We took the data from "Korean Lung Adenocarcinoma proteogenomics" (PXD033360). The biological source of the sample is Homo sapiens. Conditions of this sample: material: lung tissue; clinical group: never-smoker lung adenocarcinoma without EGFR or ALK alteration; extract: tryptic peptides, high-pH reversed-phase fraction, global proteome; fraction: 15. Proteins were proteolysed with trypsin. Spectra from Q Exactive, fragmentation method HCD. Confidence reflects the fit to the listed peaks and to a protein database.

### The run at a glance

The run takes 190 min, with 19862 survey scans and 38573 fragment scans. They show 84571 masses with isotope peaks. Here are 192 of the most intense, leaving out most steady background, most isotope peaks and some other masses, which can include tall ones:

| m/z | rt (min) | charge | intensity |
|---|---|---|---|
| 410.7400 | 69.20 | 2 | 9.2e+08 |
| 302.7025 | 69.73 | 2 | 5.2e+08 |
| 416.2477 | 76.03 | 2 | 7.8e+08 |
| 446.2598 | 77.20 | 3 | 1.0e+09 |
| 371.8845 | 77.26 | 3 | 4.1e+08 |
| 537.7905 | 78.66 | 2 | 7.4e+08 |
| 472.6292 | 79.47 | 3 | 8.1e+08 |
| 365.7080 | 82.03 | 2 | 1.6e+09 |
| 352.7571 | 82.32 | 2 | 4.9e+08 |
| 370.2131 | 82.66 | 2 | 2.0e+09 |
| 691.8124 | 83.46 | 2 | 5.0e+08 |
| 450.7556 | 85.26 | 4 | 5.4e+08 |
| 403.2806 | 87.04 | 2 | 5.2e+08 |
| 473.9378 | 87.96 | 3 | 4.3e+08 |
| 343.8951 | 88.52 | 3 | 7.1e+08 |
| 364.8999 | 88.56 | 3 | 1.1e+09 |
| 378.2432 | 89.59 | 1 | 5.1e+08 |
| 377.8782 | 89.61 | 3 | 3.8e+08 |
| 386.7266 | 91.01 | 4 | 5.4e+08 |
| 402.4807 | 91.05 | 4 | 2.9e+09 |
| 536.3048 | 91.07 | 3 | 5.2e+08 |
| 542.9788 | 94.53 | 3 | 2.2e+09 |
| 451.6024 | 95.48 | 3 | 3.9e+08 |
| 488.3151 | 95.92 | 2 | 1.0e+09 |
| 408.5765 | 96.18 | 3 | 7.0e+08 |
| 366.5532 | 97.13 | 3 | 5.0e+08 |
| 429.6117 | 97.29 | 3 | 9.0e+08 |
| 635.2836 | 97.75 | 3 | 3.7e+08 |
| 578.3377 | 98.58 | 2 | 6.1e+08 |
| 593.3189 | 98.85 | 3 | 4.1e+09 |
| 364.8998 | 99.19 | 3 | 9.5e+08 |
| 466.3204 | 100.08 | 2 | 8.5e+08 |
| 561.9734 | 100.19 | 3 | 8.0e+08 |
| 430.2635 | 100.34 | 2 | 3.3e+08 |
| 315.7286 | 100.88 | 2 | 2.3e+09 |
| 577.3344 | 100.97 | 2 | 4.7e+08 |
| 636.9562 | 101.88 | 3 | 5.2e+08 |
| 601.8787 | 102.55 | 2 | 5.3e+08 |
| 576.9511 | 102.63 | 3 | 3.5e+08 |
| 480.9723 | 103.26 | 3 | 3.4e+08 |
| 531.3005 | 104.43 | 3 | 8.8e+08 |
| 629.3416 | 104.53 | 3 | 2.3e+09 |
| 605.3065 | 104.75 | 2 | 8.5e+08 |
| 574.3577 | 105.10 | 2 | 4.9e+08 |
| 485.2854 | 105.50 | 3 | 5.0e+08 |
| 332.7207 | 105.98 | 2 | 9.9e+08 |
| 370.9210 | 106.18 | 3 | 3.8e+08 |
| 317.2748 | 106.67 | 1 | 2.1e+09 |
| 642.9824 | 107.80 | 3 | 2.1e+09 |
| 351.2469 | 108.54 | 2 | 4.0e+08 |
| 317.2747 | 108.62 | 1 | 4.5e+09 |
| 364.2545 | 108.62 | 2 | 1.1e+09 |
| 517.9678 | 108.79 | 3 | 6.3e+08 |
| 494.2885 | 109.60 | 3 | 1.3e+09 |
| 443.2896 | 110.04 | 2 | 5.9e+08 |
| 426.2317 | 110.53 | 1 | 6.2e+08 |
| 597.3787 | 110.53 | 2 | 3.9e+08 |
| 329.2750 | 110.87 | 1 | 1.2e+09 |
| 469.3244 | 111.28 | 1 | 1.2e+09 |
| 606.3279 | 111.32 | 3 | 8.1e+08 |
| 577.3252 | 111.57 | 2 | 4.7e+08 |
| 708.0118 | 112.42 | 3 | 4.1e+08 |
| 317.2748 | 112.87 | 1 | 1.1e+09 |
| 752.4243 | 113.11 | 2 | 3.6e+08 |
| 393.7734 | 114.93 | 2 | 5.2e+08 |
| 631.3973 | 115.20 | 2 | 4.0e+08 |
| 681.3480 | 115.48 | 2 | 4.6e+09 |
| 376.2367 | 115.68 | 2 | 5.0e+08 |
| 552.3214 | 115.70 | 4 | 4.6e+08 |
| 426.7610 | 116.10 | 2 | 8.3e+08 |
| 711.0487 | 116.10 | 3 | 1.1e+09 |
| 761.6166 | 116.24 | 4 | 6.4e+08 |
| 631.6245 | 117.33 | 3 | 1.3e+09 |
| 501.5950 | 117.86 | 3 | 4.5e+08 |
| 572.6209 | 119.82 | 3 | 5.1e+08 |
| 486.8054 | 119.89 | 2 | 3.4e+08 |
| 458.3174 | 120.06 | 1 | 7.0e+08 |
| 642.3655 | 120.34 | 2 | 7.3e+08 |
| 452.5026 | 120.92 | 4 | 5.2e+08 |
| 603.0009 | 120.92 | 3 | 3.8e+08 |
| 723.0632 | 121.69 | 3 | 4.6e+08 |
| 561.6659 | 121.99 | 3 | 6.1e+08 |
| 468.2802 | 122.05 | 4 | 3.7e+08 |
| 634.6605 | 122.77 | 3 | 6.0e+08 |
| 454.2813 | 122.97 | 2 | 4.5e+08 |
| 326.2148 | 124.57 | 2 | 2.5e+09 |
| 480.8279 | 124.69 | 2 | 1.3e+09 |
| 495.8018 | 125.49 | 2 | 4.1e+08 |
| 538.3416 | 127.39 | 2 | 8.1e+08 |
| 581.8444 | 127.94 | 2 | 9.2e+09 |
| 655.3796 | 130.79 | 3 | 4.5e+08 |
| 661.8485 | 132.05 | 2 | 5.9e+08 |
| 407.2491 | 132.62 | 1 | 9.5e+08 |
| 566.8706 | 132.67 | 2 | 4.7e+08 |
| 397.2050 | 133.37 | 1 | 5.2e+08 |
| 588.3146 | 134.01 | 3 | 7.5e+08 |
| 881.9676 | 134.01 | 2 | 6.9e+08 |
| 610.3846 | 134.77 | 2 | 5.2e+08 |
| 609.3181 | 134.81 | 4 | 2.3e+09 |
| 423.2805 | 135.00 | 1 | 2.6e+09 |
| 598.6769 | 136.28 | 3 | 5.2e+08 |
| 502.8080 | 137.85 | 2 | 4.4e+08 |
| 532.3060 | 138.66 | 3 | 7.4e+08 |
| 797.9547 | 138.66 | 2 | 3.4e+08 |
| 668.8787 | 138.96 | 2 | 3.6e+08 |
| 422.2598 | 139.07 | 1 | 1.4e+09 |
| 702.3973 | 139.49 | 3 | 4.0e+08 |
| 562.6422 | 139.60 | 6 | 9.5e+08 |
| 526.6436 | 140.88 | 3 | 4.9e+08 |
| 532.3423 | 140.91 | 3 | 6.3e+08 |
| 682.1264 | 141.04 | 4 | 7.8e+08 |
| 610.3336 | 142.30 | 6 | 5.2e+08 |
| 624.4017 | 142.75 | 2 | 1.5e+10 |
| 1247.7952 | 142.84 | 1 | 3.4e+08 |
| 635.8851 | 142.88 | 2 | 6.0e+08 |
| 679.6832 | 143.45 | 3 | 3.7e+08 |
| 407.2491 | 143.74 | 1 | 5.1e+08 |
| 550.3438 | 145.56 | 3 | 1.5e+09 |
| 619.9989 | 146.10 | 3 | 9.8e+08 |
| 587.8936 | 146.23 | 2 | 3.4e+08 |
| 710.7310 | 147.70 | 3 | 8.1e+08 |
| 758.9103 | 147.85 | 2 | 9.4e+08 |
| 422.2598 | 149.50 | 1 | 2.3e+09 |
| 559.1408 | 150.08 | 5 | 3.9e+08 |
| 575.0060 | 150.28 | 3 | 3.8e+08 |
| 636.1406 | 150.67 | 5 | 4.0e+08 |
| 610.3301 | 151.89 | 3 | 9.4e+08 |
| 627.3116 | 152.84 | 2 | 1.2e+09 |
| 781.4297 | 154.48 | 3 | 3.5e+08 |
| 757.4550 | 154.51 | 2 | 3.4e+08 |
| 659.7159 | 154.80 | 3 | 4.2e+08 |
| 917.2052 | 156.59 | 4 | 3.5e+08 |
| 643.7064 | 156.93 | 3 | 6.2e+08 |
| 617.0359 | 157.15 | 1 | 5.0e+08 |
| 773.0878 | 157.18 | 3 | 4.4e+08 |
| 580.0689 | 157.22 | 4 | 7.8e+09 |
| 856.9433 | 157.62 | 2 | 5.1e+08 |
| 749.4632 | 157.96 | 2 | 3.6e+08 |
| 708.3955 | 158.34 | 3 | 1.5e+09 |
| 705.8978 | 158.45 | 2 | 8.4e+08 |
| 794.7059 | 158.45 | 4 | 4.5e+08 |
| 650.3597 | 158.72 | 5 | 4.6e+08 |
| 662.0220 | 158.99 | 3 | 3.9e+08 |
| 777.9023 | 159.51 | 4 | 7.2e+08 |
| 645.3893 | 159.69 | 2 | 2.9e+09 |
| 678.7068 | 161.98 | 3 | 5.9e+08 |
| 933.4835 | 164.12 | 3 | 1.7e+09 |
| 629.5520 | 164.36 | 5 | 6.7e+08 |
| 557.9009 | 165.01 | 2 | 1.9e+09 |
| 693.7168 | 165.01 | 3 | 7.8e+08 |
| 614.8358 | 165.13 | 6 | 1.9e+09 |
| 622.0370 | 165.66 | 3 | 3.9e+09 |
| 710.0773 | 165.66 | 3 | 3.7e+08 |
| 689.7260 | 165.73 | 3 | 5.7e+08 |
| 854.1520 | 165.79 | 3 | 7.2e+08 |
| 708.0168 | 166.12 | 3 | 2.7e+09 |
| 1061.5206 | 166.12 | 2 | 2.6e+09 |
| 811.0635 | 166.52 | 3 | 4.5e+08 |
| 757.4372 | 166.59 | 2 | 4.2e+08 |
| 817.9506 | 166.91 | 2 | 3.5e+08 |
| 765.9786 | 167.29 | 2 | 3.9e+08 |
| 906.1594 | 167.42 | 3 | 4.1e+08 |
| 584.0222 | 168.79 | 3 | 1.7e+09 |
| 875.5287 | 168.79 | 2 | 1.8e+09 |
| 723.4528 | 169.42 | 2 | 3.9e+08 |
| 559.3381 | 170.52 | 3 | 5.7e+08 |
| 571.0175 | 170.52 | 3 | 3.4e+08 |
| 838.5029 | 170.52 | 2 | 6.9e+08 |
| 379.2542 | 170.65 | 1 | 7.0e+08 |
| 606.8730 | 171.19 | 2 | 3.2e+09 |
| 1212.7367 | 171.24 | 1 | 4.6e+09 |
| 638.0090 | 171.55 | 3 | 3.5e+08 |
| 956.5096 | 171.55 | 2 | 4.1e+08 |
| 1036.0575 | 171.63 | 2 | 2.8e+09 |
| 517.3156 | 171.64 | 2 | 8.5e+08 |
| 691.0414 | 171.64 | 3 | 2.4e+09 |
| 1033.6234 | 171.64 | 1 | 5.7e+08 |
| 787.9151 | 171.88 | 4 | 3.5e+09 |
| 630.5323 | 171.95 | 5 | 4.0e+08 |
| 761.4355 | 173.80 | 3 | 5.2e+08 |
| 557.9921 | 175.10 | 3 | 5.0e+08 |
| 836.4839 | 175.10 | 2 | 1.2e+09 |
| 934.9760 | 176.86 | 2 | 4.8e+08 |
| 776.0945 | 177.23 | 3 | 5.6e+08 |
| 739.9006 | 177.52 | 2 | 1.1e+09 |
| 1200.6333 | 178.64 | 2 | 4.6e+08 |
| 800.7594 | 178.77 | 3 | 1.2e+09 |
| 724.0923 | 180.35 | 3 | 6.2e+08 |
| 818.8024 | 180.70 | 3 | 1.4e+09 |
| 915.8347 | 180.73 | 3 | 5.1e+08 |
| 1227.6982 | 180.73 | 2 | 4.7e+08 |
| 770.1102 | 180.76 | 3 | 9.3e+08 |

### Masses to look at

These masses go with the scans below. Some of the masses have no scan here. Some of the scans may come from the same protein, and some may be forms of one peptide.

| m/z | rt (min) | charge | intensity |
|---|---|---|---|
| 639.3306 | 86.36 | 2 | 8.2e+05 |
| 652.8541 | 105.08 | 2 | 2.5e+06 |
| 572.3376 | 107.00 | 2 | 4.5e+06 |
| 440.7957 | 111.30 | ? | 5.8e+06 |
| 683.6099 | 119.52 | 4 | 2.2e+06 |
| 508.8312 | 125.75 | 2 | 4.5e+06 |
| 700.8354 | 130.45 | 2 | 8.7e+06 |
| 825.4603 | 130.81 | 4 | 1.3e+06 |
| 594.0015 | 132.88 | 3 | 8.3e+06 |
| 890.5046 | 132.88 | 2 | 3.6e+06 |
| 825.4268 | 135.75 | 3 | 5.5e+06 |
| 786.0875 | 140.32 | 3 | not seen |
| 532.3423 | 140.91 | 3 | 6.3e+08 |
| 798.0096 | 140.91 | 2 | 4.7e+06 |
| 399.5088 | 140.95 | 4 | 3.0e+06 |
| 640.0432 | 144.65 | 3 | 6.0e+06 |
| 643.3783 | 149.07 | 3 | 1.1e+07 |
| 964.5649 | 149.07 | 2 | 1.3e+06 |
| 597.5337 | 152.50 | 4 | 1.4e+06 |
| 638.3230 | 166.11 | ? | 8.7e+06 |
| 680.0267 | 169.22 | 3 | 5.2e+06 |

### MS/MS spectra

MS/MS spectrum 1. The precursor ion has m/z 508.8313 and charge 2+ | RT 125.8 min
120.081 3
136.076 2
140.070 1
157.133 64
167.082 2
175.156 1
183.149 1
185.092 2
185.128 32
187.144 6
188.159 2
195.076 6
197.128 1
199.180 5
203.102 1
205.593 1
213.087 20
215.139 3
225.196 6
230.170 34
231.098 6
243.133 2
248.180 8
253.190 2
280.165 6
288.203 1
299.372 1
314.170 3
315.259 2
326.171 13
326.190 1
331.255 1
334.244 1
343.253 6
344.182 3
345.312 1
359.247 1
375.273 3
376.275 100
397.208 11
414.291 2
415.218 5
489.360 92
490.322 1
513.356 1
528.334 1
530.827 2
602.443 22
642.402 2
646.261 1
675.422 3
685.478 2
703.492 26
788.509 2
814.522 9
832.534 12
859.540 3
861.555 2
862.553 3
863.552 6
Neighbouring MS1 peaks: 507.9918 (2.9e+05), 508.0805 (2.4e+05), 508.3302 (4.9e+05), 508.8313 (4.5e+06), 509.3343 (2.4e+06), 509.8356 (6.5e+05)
What each peak is:
- y1 +K(+229.16), 376.275
- y2 +I, 489.360
- y3 +L, 602.443
- y4 +T, 703.492
- y5 +E, 832.534
- b2 +AL, 185.128
- b3 +E, 314.170
- b4 +T, 415.218
- y1-17, 359.247
- y4-18, 685.478
- y5-18, 814.522
- b4-18, 397.208
- a2, 157.133
- int. TL-28, 187.144
- int. TL-18, 197.128
- int. ET-28, 203.102
- int. ET-18, 213.087
- int. TL, 215.139
- int. ET, 231.098
- int. LE, 243.133
- int. LET-18, 326.171
- int. LET, 344.182
- intact tag, 230.170
Top hit: ALETLIK(+229.16) [85%] / AIETLIK(+229.16) [10%]

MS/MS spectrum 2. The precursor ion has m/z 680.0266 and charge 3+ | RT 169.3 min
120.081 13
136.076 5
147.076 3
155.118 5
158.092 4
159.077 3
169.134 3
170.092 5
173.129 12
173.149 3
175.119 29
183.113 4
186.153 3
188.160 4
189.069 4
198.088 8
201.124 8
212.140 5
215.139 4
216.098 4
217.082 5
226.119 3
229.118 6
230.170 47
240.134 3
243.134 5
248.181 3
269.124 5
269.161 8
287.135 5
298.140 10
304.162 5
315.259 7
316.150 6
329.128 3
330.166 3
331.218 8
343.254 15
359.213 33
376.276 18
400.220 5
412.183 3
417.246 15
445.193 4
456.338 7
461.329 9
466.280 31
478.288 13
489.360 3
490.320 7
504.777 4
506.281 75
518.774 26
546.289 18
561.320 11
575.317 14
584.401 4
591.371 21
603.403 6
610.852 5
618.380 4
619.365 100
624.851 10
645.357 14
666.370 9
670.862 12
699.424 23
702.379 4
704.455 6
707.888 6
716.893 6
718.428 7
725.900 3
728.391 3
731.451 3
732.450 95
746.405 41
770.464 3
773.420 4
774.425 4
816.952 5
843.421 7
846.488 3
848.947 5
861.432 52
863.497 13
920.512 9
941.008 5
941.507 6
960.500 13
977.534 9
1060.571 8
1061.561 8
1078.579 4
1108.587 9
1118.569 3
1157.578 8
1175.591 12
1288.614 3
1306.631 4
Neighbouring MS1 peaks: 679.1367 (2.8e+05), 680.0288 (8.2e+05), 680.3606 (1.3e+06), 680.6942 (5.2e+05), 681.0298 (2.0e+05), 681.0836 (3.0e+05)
What each peak is:
- y1 +R, 175.119
- y2 +E, 304.162
- y3 +L, 417.246
- y4 +E, 546.289
- y5 +V, 645.357
- y6 +T, 746.405
- y7 +D, 861.432
- y8 +V, 960.500
- y10 +GT, 1118.569
- y11 +G, 1175.591
- y12 +M, 1306.631
- b1 +(+229.16)-E, 359.213
- b2 +F, 506.281
- b3 +I, 619.365
- b4 +L, 732.450
- b5 +M, 863.497
- b6 +G, 920.512
- b7 +G, 977.534
- b8 +T, 1078.579
- y1-17, 158.092
- y2-17, 287.135
- y3-17, 400.220
- y6-18, 728.391
- y7-18, 843.421
- y11-18, 1157.578
- y12-18, 1288.614
- b8-18, 1060.571
- a1, 331.218
- a2, 478.288
- a3, 591.371
- a4, 704.455
- int. GT, 159.077
- int. TV-28, 173.129
- int. TV-18, 183.113
- int. MG, 189.069
- int. GGT-18, 198.088
- int. TV, 201.124
- int. EL-28, 215.139
- int. GGT, 216.098
- int. DT, 217.082
- int. VE, 229.118
- int. EL, 243.134
- int. TVD-18, 298.140
- int. TVD, 316.150
- int. TVE, 330.166
- int. DTVE, 445.193
- imm F, 120.081
- intact tag, 230.170
Top hit: (+229.16)-EFILMGGTVDTVELER [99%]

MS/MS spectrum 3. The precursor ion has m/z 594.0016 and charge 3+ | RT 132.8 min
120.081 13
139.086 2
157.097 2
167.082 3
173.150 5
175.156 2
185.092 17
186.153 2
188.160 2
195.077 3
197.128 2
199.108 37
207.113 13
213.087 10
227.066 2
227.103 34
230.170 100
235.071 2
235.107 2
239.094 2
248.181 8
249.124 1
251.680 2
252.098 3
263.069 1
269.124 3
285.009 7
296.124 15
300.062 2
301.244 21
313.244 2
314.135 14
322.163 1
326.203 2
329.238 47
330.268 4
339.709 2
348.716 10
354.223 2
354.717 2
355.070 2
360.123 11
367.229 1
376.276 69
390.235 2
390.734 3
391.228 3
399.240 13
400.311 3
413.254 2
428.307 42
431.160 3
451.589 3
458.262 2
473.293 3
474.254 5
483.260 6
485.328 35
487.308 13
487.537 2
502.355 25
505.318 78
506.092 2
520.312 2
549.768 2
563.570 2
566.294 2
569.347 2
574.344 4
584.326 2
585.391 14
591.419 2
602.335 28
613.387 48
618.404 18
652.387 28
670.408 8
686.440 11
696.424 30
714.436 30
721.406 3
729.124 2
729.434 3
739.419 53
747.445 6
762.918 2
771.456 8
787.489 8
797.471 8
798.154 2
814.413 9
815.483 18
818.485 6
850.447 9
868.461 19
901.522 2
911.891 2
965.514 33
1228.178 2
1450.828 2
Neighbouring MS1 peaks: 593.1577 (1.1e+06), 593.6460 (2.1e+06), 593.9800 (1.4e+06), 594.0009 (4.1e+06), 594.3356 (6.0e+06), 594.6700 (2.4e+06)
What each peak is:
- y1 +K(+229.16), 376.276
- y2 +E, 505.318
- y3 +F, 652.387
- y4 +S, 739.419
- y5 +E, 868.461
- y6 +P, 965.514
- y6(2+), 483.260
- b1 +(+229.16)-V, 329.238
- b2 +V, 428.307
- b3 +G, 485.328
- b4 +Q, 613.387
- b5 +T, 714.436
- b6 +T, 815.483
- y2-18, 487.308
- y4-18, 721.406
- y5-18, 850.447
- y6-18(2+), 474.254
- b5-18, 696.424
- b6-18, 797.471
- a1, 301.244
- a2, 400.311
- a4, 585.391
- a5, 686.440
- a6, 787.489
- int. VG, 157.097
- int. TP, 199.108
- int. SF-28, 207.113
- int. PE, 227.103
- int. SF, 235.107
- int. PES-18, 296.124
- int. PES, 314.135
- imm F, 120.081
- intact tag, 230.170
Top hit: (+229.16)-VVGQTTPESFEK(+229.16) [99%]

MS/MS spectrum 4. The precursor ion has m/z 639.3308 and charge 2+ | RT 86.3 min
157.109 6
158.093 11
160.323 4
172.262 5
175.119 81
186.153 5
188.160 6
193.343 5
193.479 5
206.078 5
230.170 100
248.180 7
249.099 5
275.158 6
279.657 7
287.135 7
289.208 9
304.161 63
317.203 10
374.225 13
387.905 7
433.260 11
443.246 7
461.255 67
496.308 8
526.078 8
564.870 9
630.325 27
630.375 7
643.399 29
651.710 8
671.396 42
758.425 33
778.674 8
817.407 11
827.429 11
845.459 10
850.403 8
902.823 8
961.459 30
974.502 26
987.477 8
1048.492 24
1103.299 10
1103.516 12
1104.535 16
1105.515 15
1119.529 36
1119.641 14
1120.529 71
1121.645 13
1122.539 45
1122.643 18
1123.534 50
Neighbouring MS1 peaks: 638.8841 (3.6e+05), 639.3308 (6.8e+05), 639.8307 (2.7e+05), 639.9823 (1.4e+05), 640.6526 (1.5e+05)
What each peak is:
- y1 +R, 175.119
- y2 +E, 304.161
- y7, 817.407
- y9 +GS, 961.459
- b1 +(+229.16)-S, 317.203
- b2 +G, 374.225
- b3 +S, 461.255
- b5 +PI, 671.396
- b6 +S, 758.425
- b7 +S, 845.459
- b8 +E, 974.502
- y1-18, 157.109
- y1-17, 158.093
- y2-17, 287.135
- b3-18, 443.246
- a1, 289.208
- a3, 433.260
- a5, 643.399
- precursor-18(2+), 630.325
- intact tag, 230.170
Top hit: (+229.16)-SGSPISSEER [99%]

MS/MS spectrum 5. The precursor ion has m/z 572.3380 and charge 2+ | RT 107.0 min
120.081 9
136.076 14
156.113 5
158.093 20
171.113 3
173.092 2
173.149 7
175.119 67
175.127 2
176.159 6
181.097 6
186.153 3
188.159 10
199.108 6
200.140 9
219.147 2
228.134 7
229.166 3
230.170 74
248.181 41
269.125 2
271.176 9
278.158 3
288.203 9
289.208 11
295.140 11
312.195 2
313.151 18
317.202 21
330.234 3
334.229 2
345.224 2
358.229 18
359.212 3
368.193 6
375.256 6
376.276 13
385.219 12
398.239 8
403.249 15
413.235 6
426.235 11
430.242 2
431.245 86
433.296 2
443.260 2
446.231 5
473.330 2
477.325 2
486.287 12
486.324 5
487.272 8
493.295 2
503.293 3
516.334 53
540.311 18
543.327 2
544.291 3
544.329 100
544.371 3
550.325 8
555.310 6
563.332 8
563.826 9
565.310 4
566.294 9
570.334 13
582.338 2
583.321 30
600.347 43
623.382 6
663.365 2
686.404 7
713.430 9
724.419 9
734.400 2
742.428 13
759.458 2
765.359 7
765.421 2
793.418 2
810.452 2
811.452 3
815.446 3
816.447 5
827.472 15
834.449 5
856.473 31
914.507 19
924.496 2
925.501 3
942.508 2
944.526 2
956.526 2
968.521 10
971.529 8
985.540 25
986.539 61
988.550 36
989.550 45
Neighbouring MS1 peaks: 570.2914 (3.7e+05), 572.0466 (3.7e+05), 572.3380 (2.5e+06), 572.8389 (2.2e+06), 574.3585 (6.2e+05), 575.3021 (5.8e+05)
What each peak is:
- y1 +R, 175.119
- y2 +L, 288.203
- y4 +TN, 503.293
- y5 +P, 600.347
- y6 +I, 713.430
- y7 +N, 827.472
- b1 +(+229.16)-S, 317.202
- b2 +N, 431.245
- b3 +I, 544.329
- b5 +PT, 742.428
- b6 +N, 856.473
- y1-17, 158.093
- y2-17, 271.176
- y3-17, 385.219
- y5-18, 582.338
- y5-17, 583.321
- y7-17, 810.452
- b2-18, 413.235
- b5-18, 724.419
- a1, 289.208
- a2, 403.249
- a3, 516.334
- precursor-18(2+), 563.332
- precursor-17(2+), 563.826
- int. PT-28, 171.113
- int. PT-18, 181.097
- int. PT, 199.108
- int. NI-28, 200.140
- int. NI, 228.134
- int. PTN-18, 295.140
- int. PTN, 313.151
- int. NIPT, 426.235
- intact tag, 230.170
Top hit: (+229.16)-SNIPTNLR [99%]

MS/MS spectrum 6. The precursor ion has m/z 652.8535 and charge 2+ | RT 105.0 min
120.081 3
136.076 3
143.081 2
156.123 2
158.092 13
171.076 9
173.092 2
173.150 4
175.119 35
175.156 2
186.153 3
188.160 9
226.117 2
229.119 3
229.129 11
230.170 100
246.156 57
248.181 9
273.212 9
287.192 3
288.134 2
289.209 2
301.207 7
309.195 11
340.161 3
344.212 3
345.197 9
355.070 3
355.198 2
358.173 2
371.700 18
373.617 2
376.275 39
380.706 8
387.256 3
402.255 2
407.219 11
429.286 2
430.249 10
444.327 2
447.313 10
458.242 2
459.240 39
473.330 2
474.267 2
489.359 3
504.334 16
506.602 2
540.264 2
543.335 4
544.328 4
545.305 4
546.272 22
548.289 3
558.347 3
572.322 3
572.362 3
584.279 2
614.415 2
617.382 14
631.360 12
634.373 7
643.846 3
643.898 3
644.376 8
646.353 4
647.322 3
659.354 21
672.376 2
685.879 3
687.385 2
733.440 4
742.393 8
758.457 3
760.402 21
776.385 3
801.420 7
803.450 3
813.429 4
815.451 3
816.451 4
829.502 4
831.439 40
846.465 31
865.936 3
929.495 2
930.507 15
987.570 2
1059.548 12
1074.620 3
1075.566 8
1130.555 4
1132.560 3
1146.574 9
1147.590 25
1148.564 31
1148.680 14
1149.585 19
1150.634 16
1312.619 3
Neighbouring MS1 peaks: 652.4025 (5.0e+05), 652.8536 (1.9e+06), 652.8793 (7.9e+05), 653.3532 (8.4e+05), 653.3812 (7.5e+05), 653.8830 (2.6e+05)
What each peak is:
- y1 +R, 175.119
- y2 +A, 246.156
- y4 +VE, 474.267
- y5 +A, 545.305
- y6 +T, 646.353
- y8 +SI, 846.465
- b1 +(+229.16)-G, 287.192
- b2 +G, 344.212
- b3 +D, 459.240
- b4 +S, 546.272
- b5 +I, 659.354
- b6 +T, 760.402
- b7 +A, 831.439
- b8 +V, 930.507
- b9 +E, 1059.548
- y1-17, 158.092
- y2-17, 229.129
- y3-17, 358.173
- b6-18, 742.393
- b7-18, 813.429
- a5, 631.360
- a7, 803.450
- precursor-18(2+), 643.846
- intact tag, 230.170
Top hit: (+229.16)-GGDSITAVEAR [99%]

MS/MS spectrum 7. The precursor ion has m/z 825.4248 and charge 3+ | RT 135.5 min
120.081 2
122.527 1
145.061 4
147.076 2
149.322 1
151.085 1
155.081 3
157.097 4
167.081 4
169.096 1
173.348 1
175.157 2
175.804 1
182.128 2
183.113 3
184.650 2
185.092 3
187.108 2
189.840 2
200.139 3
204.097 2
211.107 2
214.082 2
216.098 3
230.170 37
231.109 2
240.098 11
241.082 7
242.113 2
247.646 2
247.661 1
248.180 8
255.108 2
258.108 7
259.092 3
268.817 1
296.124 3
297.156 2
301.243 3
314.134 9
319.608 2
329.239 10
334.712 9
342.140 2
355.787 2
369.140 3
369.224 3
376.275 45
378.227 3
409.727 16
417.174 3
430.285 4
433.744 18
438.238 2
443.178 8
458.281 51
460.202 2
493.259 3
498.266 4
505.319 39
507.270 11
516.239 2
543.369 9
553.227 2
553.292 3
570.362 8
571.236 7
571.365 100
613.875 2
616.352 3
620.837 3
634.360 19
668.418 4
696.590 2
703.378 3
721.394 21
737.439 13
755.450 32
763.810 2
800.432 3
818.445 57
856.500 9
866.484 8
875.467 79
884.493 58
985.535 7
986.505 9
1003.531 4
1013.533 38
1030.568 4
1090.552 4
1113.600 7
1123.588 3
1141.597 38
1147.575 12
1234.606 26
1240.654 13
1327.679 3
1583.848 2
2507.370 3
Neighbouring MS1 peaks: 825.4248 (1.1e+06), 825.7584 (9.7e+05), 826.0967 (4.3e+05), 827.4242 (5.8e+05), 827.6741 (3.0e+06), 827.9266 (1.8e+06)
What each peak is:
- y1 +K(+229.16), 376.275
- y2 +E, 505.319
- y3 +E, 634.360
- y4 +S, 721.394
- y5 +P, 818.445
- y5(2+), 409.727
- y6 +G, 875.467
- y6(2+), 438.238
- y7 +Q, 1003.531
- y8 +S, 1090.552
- y9 +G, 1147.575
- y10 +S, 1234.606
- b1 +(+229.16)-V, 329.239
- b2 +E, 458.281
- b3 +L, 571.365
- b4 +P, 668.418
- b5 +S, 755.450
- b6 +E, 884.493
- b7 +E, 1013.533
- b8 +Q, 1141.597
- b9 +V, 1240.654
- y3-18, 616.352
- y4-18, 703.378
- y5-18, 800.432
- y7-17, 986.505
- y7-18(2+), 493.259
- b5-18, 737.439
- b6-18, 866.484
- b8-18, 1123.588
- a1, 301.243
- a2, 430.285
- a3, 543.369
- a6, 856.500
- a7, 985.535
- a8, 1113.600
- int. SG, 145.061
- int. GP, 155.081
- int. PS-28, 157.097
- int. PS-18, 167.081
- int. VS-18, 169.096
- int. PS, 185.092
- int. VS, 187.108
- int. SQ, 216.098
- int. EQ-18, 240.098
- int. EE-18, 241.082
- int. GPS, 242.113
- int. EQ, 258.108
- int. EE, 259.092
- int. PSE-18, 296.124
- int. PSE, 314.134
- int. PSEE, 443.178
- int. PSEEQ, 571.236
- intact tag, 230.170
Top hit: (+229.16)-VELPSEEQVSGSQGPSEEK(+229.16) [99%]

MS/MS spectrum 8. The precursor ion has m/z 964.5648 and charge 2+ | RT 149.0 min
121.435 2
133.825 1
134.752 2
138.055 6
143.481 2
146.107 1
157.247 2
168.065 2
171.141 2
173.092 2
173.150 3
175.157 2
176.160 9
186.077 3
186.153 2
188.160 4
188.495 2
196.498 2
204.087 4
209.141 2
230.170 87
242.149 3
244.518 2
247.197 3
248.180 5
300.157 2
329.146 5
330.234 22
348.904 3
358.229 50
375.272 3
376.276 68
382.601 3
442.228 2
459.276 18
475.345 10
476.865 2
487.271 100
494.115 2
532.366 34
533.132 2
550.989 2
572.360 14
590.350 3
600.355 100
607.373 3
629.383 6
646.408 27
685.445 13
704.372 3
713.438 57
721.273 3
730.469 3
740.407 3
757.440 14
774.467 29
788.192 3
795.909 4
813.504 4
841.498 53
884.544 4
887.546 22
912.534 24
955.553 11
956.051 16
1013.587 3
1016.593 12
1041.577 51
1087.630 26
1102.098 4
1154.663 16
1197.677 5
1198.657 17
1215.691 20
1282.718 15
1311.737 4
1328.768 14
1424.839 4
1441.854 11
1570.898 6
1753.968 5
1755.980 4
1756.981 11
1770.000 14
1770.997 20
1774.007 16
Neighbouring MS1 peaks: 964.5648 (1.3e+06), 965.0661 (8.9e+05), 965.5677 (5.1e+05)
What each peak is:
- y1 +K(+229.16), 376.276
- y2 +V, 475.345
- y3 +G, 532.366
- y4 +N, 646.408
- y5 +Q, 774.467
- y6 +I, 887.546
- y7 +E, 1016.593
- y8 +A, 1087.630
- y9 +Q, 1215.691
- y10 +I, 1328.768
- y11 +L, 1441.854
- y12 +E, 1570.898
- b1 +(+229.16)-Q, 358.229
- b2 +E, 487.271
- b3 +L, 600.355
- b4 +I, 713.438
- b5 +Q, 841.498
- b6 +A, 912.534
- b7 +E, 1041.577
- b8 +I, 1154.663
- b9 +Q, 1282.718
- y4-17, 629.383
- y5-17, 757.440
- y9-18, 1197.677
- y9-17, 1198.657
- y10-17, 1311.737
- y11-17, 1424.839
- a1, 330.234
- a2, 459.276
- a3, 572.360
- a4, 685.445
- a5, 813.504
- a6, 884.544
- a7, 1013.587
- precursor-18(2+), 955.553
- precursor-17(2+), 956.051
- int. IQ, 242.149
- int. QAE, 329.146
- int. IQAE, 442.228
- intact tag, 230.170
Top hit: (+229.16)-QELIQAEIQNGVK(+229.16) [99%]

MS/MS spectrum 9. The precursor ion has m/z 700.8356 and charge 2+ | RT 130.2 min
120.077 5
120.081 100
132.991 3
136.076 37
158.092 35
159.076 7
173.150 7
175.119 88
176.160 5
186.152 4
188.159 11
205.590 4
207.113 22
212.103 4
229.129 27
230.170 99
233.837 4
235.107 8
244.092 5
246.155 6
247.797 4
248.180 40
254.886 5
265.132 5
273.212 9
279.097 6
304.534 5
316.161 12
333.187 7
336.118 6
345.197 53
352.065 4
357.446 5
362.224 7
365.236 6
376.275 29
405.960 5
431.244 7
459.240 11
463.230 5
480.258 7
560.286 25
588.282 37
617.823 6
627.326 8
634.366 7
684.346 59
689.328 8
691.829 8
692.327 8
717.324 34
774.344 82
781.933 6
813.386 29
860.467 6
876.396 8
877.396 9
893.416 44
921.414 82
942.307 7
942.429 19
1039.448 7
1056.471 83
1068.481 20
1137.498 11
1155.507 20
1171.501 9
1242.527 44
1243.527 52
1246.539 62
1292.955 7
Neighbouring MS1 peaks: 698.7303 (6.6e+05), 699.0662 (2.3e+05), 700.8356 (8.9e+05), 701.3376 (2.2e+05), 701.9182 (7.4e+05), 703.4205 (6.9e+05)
What each peak is:
- y1 +R, 175.119
- y2 +A, 246.155
- y3 +S, 333.187
- y4 +F, 480.258
- y5 +F, 627.326
- y6 +G, 684.346
- y7 +E, 813.386
- y8 +E, 942.429
- y9 +N, 1056.471
- b1 +(+229.16)-D, 345.197
- b2 +N, 459.240
- b3 +E, 588.282
- b4 +E, 717.324
- b5 +G, 774.344
- b6 +F, 921.414
- b7 +F, 1068.481
- b8 +S, 1155.507
- y1-17, 158.092
- y2-17, 229.129
- y3-17, 316.161
- y4-17, 463.230
- y9-17, 1039.448
- b8-18, 1137.498
- a2, 431.244
- a3, 560.286
- a4, 689.328
- a6, 893.416
- precursor-18(2+), 691.829
- precursor-17(2+), 692.327
- int. SA, 159.076
- int. FS-28, 207.113
- int. FS, 235.107
- int. NE, 244.092
- imm F, 120.081
- intact tag, 230.170
Top hit: (+229.16)-DNEEGFFSAR [99%]

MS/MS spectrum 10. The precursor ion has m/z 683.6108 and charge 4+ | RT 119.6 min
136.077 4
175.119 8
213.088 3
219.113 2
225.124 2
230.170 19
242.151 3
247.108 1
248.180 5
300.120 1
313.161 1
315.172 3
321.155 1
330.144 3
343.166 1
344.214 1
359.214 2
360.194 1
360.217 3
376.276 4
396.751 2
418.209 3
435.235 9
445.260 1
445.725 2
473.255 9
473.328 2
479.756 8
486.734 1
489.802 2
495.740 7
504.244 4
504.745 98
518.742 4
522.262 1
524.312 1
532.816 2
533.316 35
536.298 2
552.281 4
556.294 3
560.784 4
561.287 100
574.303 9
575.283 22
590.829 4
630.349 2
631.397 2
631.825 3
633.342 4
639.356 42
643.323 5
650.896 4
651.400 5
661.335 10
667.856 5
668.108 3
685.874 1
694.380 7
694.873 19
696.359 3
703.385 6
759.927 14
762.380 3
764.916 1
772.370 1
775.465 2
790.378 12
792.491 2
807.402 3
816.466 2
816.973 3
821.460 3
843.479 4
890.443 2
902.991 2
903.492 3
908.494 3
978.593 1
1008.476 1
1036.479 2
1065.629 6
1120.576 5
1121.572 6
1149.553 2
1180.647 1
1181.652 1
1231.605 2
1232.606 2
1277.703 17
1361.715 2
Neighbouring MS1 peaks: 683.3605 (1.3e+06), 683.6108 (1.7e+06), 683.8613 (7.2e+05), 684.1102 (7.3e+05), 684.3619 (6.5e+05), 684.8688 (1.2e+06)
What each peak is:
- y1 +R, 175.119
- y3 +PY, 435.235
- y4 +K(+229.16), 792.491
- y4(2+), 396.751
- y6 +SV, 978.593
- y6(2+), 489.802
- y7 +S, 1065.629
- y7(2+), 533.316
- y8 +D, 1180.647
- y8(2+), 590.829
- y9 +P, 1277.703
- y9(2+), 639.356
- y10(2+) +Q, 703.385
- y11(2+) +I, 759.927
- y12(2+) +L, 816.466
- b2 +(+229.16)-GG, 344.214
- b3 +E, 473.255
- b4 +T, 574.303
- b5 +S, 661.335
- b6 +E, 790.378
- y2-17, 321.155
- y3-17, 418.209
- y4-17, 775.465
- y7-18(2+), 524.312
- y9-18(2+), 630.349
- y10-18(2+), 694.380
- y10-17(2+), 694.873
- y17-17(2+), 1121.572
- b4-18, 556.294
- b5-18, 643.323
- b6-18, 772.370
- b8-64, 1036.479
- a3, 445.260
- a5, 633.342
- a6, 762.380
- int. PDS, 300.120
- int. SSVK(+229.16), 631.397
- int. PDSSVK(+229.16), 843.479
- imm Y, 136.077
- intact tag, 230.170
- y12(2+)+i, 816.973
- y8+i, 1181.652
Top hit: (+229.16)-GGETSEM(+15.99)YLIQPDSSVK(+229.16)PYR [90%]

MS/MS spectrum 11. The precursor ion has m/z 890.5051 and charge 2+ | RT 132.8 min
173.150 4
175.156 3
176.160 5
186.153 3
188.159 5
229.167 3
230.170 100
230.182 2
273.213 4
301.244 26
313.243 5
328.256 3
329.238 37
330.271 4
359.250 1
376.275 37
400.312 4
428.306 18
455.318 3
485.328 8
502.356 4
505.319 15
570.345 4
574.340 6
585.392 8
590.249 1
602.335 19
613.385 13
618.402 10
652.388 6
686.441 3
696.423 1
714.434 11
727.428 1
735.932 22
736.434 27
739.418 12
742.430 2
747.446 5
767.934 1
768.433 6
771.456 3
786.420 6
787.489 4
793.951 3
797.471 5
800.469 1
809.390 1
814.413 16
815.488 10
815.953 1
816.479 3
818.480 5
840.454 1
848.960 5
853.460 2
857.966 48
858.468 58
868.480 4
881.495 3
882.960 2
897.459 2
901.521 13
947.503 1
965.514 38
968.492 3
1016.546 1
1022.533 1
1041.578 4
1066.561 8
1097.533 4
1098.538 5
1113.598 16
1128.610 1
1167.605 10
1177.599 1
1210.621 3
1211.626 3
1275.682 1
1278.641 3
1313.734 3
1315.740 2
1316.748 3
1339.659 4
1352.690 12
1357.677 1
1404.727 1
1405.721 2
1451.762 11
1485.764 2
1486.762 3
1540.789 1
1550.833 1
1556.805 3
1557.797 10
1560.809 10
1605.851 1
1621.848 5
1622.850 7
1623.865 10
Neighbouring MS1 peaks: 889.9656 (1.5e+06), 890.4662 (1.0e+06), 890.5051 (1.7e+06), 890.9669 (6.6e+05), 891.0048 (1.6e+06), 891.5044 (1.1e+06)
Same neutral mass as scan 3, at another charge and at about the same time. Recurring here: scan 3's b4, b5, b6, y1, y2, y3, y4 and y6.
What each peak is:
- y1 +K(+229.16), 376.275
- y2 +E, 505.319
- y3 +F, 652.388
- y4 +S, 739.418
- y6 +PE, 965.514
- y7 +T, 1066.561
- y8 +T, 1167.605
- y10 +GQ, 1352.690
- y11 +V, 1451.762
- b1 +(+229.16)-V, 329.238
- b2 +V, 428.306
- b3 +G, 485.328
- b4 +Q, 613.385
- b5 +T, 714.434
- b6 +T, 815.488
- b8 +PE, 1041.578
- b9 +S, 1128.610
- b10 +F, 1275.682
- b11 +E, 1404.727
- y1-17, 359.250
- y6-18, 947.503
- y9-17, 1278.641
- b5-18, 696.423
- b6-18, 797.471
- a1, 301.244
- a2, 400.312
- a4, 585.392
- a5, 686.441
- a6, 787.489
- precursor-18(2+), 881.495
- int. PESFE, 590.249
- intact tag, 230.170
- b11+i, 1405.721
Top hit: (+229.16)-VVGQTTPESFEK(+229.16) [90%]

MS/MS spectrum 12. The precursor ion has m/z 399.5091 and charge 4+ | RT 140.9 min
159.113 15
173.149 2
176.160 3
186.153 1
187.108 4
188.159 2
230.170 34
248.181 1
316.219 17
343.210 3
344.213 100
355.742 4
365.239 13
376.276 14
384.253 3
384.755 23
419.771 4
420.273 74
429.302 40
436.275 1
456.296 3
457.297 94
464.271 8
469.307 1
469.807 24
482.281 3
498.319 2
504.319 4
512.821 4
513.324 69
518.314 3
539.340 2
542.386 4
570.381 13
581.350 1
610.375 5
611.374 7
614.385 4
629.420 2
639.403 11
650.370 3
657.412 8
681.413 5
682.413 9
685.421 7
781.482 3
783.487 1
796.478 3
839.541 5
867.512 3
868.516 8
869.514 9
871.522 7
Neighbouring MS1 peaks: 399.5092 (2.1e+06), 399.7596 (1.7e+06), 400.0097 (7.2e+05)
What each peak is:
- y1 +K(+229.16), 376.276
- y2 +Y, 539.340
- y4(2+) +EK(+229.16), 513.324
- b1 +(+229.16)-N, 344.213
- b2 +L, 457.297
- b3 +L, 570.381
- b6(2+) +EK(+229.16)Y, 610.375
- y4-18(2+), 504.319
- b4-18, 681.413
- a1, 316.219
- a2, 429.302
- a3, 542.386
- int. EK(+229.16)Y, 650.370
- intact tag, 230.170
Top hit: (+229.16)-NLLEK(+229.16)YK(+229.16) [95%]

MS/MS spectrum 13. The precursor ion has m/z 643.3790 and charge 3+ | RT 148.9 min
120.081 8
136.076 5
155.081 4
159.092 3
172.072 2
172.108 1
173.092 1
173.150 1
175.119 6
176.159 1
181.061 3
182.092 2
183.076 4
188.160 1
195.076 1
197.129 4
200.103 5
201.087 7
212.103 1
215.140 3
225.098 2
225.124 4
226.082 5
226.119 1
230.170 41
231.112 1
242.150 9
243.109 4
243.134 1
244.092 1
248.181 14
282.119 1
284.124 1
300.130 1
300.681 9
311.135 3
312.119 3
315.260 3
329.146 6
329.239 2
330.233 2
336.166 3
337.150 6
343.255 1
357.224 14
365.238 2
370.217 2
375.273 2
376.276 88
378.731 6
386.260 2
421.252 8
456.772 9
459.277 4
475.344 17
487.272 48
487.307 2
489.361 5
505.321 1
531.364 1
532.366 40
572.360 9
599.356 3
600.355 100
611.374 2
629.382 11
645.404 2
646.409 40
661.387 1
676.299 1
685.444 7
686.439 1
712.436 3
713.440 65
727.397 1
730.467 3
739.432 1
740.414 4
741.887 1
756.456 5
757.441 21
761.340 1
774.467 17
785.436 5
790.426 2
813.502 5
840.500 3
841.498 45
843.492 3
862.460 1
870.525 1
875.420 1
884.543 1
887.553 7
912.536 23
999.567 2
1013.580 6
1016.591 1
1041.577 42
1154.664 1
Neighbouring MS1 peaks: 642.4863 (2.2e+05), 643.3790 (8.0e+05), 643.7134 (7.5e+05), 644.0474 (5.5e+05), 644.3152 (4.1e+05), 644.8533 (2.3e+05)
Same neutral mass as scan 8, at another charge and at about the same time. The peaks in common include scan 8's b8, y1, y2, y3, y4, y5, y6 and y7.
What each peak is:
- y1 +K(+229.16), 376.276
- y2 +V, 475.344
- y3 +G, 532.366
- y4 +N, 646.409
- y5 +Q, 774.467
- y6 +I, 887.553
- y7 +E, 1016.591
- b2 +(+229.16)-QE, 487.272
- b3 +L, 600.355
- b4 +I, 713.440
- b5 +Q, 841.498
- b6 +A, 912.536
- b7 +E, 1041.577
- b8 +I, 1154.664
- y4-17, 629.382
- y5-17, 757.441
- y6-17, 870.525
- y7-17, 999.567
- a1, 330.233
- a2, 459.277
- a3, 572.360
- a4, 685.444
- a5, 813.502
- a6, 884.543
- a7, 1013.580
- int. NG, 172.072
- int. QA-28, 172.108
- int. AE-28, 173.092
- int. AE-18, 183.076
- int. QA, 200.103
- int. AE, 201.087
- int. EL-28, 215.140
- int. EL-18, 225.124
- int. IQ, 242.150
- int. QN, 243.109
- int. EL, 243.134
- int. QNG, 300.130
- int. QAE-18, 311.135
- int. QAE, 329.146
- intact tag, 230.170
Top hit: (+229.16)-QELIQAEIQNGVK(+229.16) [99%]

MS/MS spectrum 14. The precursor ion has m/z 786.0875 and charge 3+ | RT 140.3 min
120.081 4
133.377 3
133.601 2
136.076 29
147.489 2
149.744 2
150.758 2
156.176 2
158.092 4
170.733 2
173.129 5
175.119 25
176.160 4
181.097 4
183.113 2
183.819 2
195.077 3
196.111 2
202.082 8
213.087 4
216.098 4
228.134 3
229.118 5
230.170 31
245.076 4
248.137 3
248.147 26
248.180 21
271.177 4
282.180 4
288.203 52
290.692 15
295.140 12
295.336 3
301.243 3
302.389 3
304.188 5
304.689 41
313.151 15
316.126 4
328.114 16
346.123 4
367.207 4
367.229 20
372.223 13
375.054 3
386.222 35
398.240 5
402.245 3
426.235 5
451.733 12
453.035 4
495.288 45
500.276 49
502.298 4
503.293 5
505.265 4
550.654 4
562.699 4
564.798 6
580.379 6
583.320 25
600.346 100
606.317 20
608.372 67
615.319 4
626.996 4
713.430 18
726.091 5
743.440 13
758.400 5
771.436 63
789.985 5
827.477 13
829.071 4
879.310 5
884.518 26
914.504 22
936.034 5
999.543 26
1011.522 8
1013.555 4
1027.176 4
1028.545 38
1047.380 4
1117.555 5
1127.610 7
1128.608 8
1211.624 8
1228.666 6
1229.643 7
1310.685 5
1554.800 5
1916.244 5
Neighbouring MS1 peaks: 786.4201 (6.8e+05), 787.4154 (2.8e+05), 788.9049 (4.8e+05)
Relative to scan 5, the neutral mass is about 1212.58 Da heavier. Recurring here: scan 5's y1, y2, y4, y5, y6 and y7.
What each peak is:
- y1 +R, 175.119
- y2 +L, 288.203
- y3 +N, 402.245
- y4 +T, 503.293
- y5 +P, 600.346
- y6 +I, 713.430
- y7 +N, 827.477
- y8 +S, 914.504
- y9 +N, 1028.545
- y10 +V, 1127.610
- y11 +T, 1228.666
- b1 +(+229.16)-H, 367.229
- b2 +Q, 495.288
- b2(2+), 248.147
- b3 +L, 608.372
- b3(2+), 304.689
- b4 +Y, 771.436
- b4(2+), 386.222
- b5 +I, 884.518
- b6 +D, 999.543
- b6(2+), 500.276
- b7(2+) +E, 564.798
- b8 +T, 1229.643
- b8(2+), 615.319
- y1-17, 158.092
- y2-17, 271.177
- y5-17, 583.320
- y9-17, 1011.522
- b8-18, 1211.624
- b8-18(2+), 606.317
- b9-18, 1310.685
- a3, 580.379
- a4, 743.440
- int. NS, 202.082
- int. TN, 216.098
- int. NI, 228.134
- int. ID, 229.118
- int. DE, 245.076
- int. PTN-18, 295.140
- int. PTN, 313.151
- int. NSN, 316.126
- int. DET-18, 328.114
- int. DET, 346.123
- int. NIPT, 426.235
- int. LYID, 505.265
- imm Y, 136.076
- intact tag, 230.170
- y10+i, 1128.608
Top hit: (+229.16)-HQLYIDETVNSNIPTNLR [99%]

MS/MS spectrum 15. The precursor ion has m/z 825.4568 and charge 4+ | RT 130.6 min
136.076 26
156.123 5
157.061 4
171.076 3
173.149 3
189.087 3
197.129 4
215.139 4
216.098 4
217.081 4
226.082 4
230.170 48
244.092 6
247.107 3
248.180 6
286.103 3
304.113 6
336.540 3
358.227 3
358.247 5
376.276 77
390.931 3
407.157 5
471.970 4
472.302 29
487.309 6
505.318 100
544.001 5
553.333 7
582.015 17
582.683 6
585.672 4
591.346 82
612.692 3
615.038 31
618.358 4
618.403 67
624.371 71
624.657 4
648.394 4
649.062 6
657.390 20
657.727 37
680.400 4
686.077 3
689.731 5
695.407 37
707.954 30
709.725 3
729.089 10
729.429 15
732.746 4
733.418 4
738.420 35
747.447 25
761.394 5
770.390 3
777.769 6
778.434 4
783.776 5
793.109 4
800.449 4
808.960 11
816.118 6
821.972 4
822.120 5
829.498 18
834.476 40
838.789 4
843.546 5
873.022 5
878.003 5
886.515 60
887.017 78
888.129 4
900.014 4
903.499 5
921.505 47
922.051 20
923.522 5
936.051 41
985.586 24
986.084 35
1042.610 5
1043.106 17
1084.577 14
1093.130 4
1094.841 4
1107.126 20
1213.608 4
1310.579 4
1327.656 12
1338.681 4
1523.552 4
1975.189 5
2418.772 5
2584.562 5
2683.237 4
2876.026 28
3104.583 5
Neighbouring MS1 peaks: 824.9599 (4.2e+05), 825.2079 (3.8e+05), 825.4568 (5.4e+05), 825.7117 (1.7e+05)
What each peak is:
- y1 +K(+229.16), 376.276
- y2 +E, 505.318
- y3 +L, 618.403
- y4 +E, 747.447
- y5 +S, 834.476
- y6 +S, 921.505
- y7 +Y, 1084.577
- y8 +E, 1213.608
- y9 +N, 1327.656
- b1 +(+229.16)-Q, 358.227
- b2(2+) +K(+229.16), 358.247
- b3 +Q, 843.546
- b6(2+) +VK(+229.16)D, 707.954
- b6(3+), 472.302
- b8(2+) +NE, 829.498
- b8(3+), 553.333
- b9(2+) +N, 886.515
- b9(3+), 591.346
- b10(2+) +V, 936.051
- b10(3+), 624.371
- b11(2+) +V, 985.586
- b11(3+), 657.390
- b12(2+) +N, 1042.610
- b12(3+), 695.407
- b13(2+) +E, 1107.126
- b13(3+), 738.420
- y2-18, 487.309
- y4-18, 729.429
- y6-18, 903.499
- b9-17(2+), 878.003
- int. SE-28, 189.087
- int. NE-28, 216.098
- int. SE, 217.081
- int. NE-18, 226.082
- int. NE, 244.092
- int. SSE-18, 286.103
- int. SSE, 304.113
- int. NEY, 407.157
- imm Y, 136.076
- intact tag, 230.170
- b11(3+)+i, 657.727
- b9(2+)+i, 887.017
- b11(2+)+i, 986.084
- b12(2+)+i, 1043.106
Top hit: (+229.16)-QK(+229.16)QVK(+229.16)DNENVVNEYSSELEK(+229.16) with an M+2 precursor [98%]

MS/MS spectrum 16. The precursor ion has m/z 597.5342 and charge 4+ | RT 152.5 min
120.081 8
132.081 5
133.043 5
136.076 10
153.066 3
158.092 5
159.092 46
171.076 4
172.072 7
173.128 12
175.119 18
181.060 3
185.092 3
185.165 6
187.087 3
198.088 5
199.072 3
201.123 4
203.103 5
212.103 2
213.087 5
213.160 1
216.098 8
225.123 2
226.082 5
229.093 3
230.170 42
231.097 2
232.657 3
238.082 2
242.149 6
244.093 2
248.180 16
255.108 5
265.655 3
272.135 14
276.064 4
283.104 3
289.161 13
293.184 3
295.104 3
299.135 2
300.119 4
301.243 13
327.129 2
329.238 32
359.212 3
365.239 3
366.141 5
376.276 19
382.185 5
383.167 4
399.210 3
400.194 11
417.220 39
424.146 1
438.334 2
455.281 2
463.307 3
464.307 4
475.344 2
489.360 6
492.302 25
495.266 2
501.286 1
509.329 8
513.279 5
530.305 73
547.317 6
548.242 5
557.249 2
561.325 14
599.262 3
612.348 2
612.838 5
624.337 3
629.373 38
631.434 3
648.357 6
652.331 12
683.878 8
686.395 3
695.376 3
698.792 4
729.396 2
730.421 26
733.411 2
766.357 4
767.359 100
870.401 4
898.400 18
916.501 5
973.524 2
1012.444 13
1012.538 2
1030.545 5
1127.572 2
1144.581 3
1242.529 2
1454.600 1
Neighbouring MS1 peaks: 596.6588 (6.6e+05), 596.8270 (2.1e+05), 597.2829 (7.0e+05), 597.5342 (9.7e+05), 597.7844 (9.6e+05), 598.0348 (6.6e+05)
What each peak is:
- y1 +R, 175.119
- y2 +N, 289.161
- y3 +Q, 417.220
- y4 +I, 530.305
- y4(2+), 265.655
- y5 +V, 629.373
- y6 +T, 730.421
- y7 +W, 916.501
- y8 +G, 973.524
- y9 +G, 1030.545
- y10 +N, 1144.581
- b1 +(+229.16)-V, 329.238
- b2 +Y, 492.302
- b3 +C(+57.02), 652.331
- b4 +D, 767.359
- b5 +M, 898.400
- b6 +N, 1012.444
- b8 +TE, 1242.529
- y1-17, 158.092
- y2-17, 272.135
- y3-18, 399.210
- y3-17, 400.194
- y4-17, 513.279
- y5-17, 612.348
- y9-18, 1012.538
- a1, 301.243
- a2, 464.307
- a3, 624.337
- a5, 870.401
- int. NG, 172.072
- int. TV-28, 173.128
- int. VI-28, 185.165
- int. NT-18, 198.088
- int. TV, 201.123
- int. TE-28, 203.103
- int. TE-18, 213.087
- int. VI, 213.160
- int. NT, 216.098
- int. EN-18, 226.082
- int. NGG, 229.093
- int. TE, 231.097
- int. IQ, 242.149
- int. EN, 244.093
- int. C(+57.02)D, 276.064
- imm C(cam), 133.043
- imm Y, 136.076
- imm W, 159.092
- intact tag, 230.170
Top hit: (+229.16)-VYC(+57.02)DMNTENGGWTVIQNR with an M+1 precursor [99%]

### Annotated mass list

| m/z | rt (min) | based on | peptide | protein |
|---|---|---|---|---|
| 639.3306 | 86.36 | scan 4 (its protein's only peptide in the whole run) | (+229.16)-SGSPISSEER | POLR2M (rests on one peptide) |
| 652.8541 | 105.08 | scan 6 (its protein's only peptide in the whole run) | (+229.16)-GGDSITAVEAR | NRP2 (rests on one peptide) |
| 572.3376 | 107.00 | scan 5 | (+229.16)-SNIPTNLR | FGB |
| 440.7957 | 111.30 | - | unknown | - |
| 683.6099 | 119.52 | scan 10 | (+229.16)-GGETSEM(+15.99)YLIQPDSSVK(+229.16)PYR | FGB |
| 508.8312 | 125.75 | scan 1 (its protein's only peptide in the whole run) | ALETLIK(+229.16) | S100A14 (or a close relative) (rests on one peptide) |
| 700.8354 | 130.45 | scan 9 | (+229.16)-DNEEGFFSAR | FGB |
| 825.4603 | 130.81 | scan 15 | (+229.16)-QK(+229.16)QVK(+229.16)DNENVVNEYSSELEK(+229.16) with an M+2 precursor | FGB |
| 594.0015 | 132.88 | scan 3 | (+229.16)-VVGQTTPESFEK(+229.16) | AKAP12 |
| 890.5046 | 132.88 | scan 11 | (+229.16)-VVGQTTPESFEK(+229.16) | AKAP12 |
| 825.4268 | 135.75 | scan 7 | (+229.16)-VELPSEEQVSGSQGPSEEK(+229.16) | AKAP12 |
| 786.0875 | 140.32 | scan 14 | (+229.16)-HQLYIDETVNSNIPTNLR | FGB |
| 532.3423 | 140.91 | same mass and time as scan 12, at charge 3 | (+229.16)-NLLEK(+229.16)YK(+229.16) | POP1 |
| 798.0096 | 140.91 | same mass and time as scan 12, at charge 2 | (+229.16)-NLLEK(+229.16)YK(+229.16) | POP1 |
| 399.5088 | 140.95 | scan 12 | (+229.16)-NLLEK(+229.16)YK(+229.16) | POP1 |
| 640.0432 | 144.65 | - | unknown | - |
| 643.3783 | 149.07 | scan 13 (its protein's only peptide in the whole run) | (+229.16)-QELIQAEIQNGVK(+229.16) | AIMP1 (rests on one peptide) |
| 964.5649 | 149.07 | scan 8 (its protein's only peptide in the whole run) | (+229.16)-QELIQAEIQNGVK(+229.16) | AIMP1 (rests on one peptide) |
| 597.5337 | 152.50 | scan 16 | (+229.16)-VYC(+57.02)DMNTENGGWTVIQNR with an M+1 precursor | FGB |
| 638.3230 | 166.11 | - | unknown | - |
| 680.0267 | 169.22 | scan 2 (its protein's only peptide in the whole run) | (+229.16)-EFILMGGTVDTVELER | PMPCA (rests on one peptide) |

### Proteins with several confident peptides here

- Scans 3, 7 and 11: 2 peptides of A-kinase anchor protein 12 (AKAP12, Q02952). These scans cover residues 377-395 and 1111-1122 of its 1782 residues.
- Scans 5, 9, 10, 14, 15 and 16: 6 peptides of Fibrinogen beta chain (FGB, P02675). These scans cover residues 35-44, 159-196 and 248-285 of its 491 residues.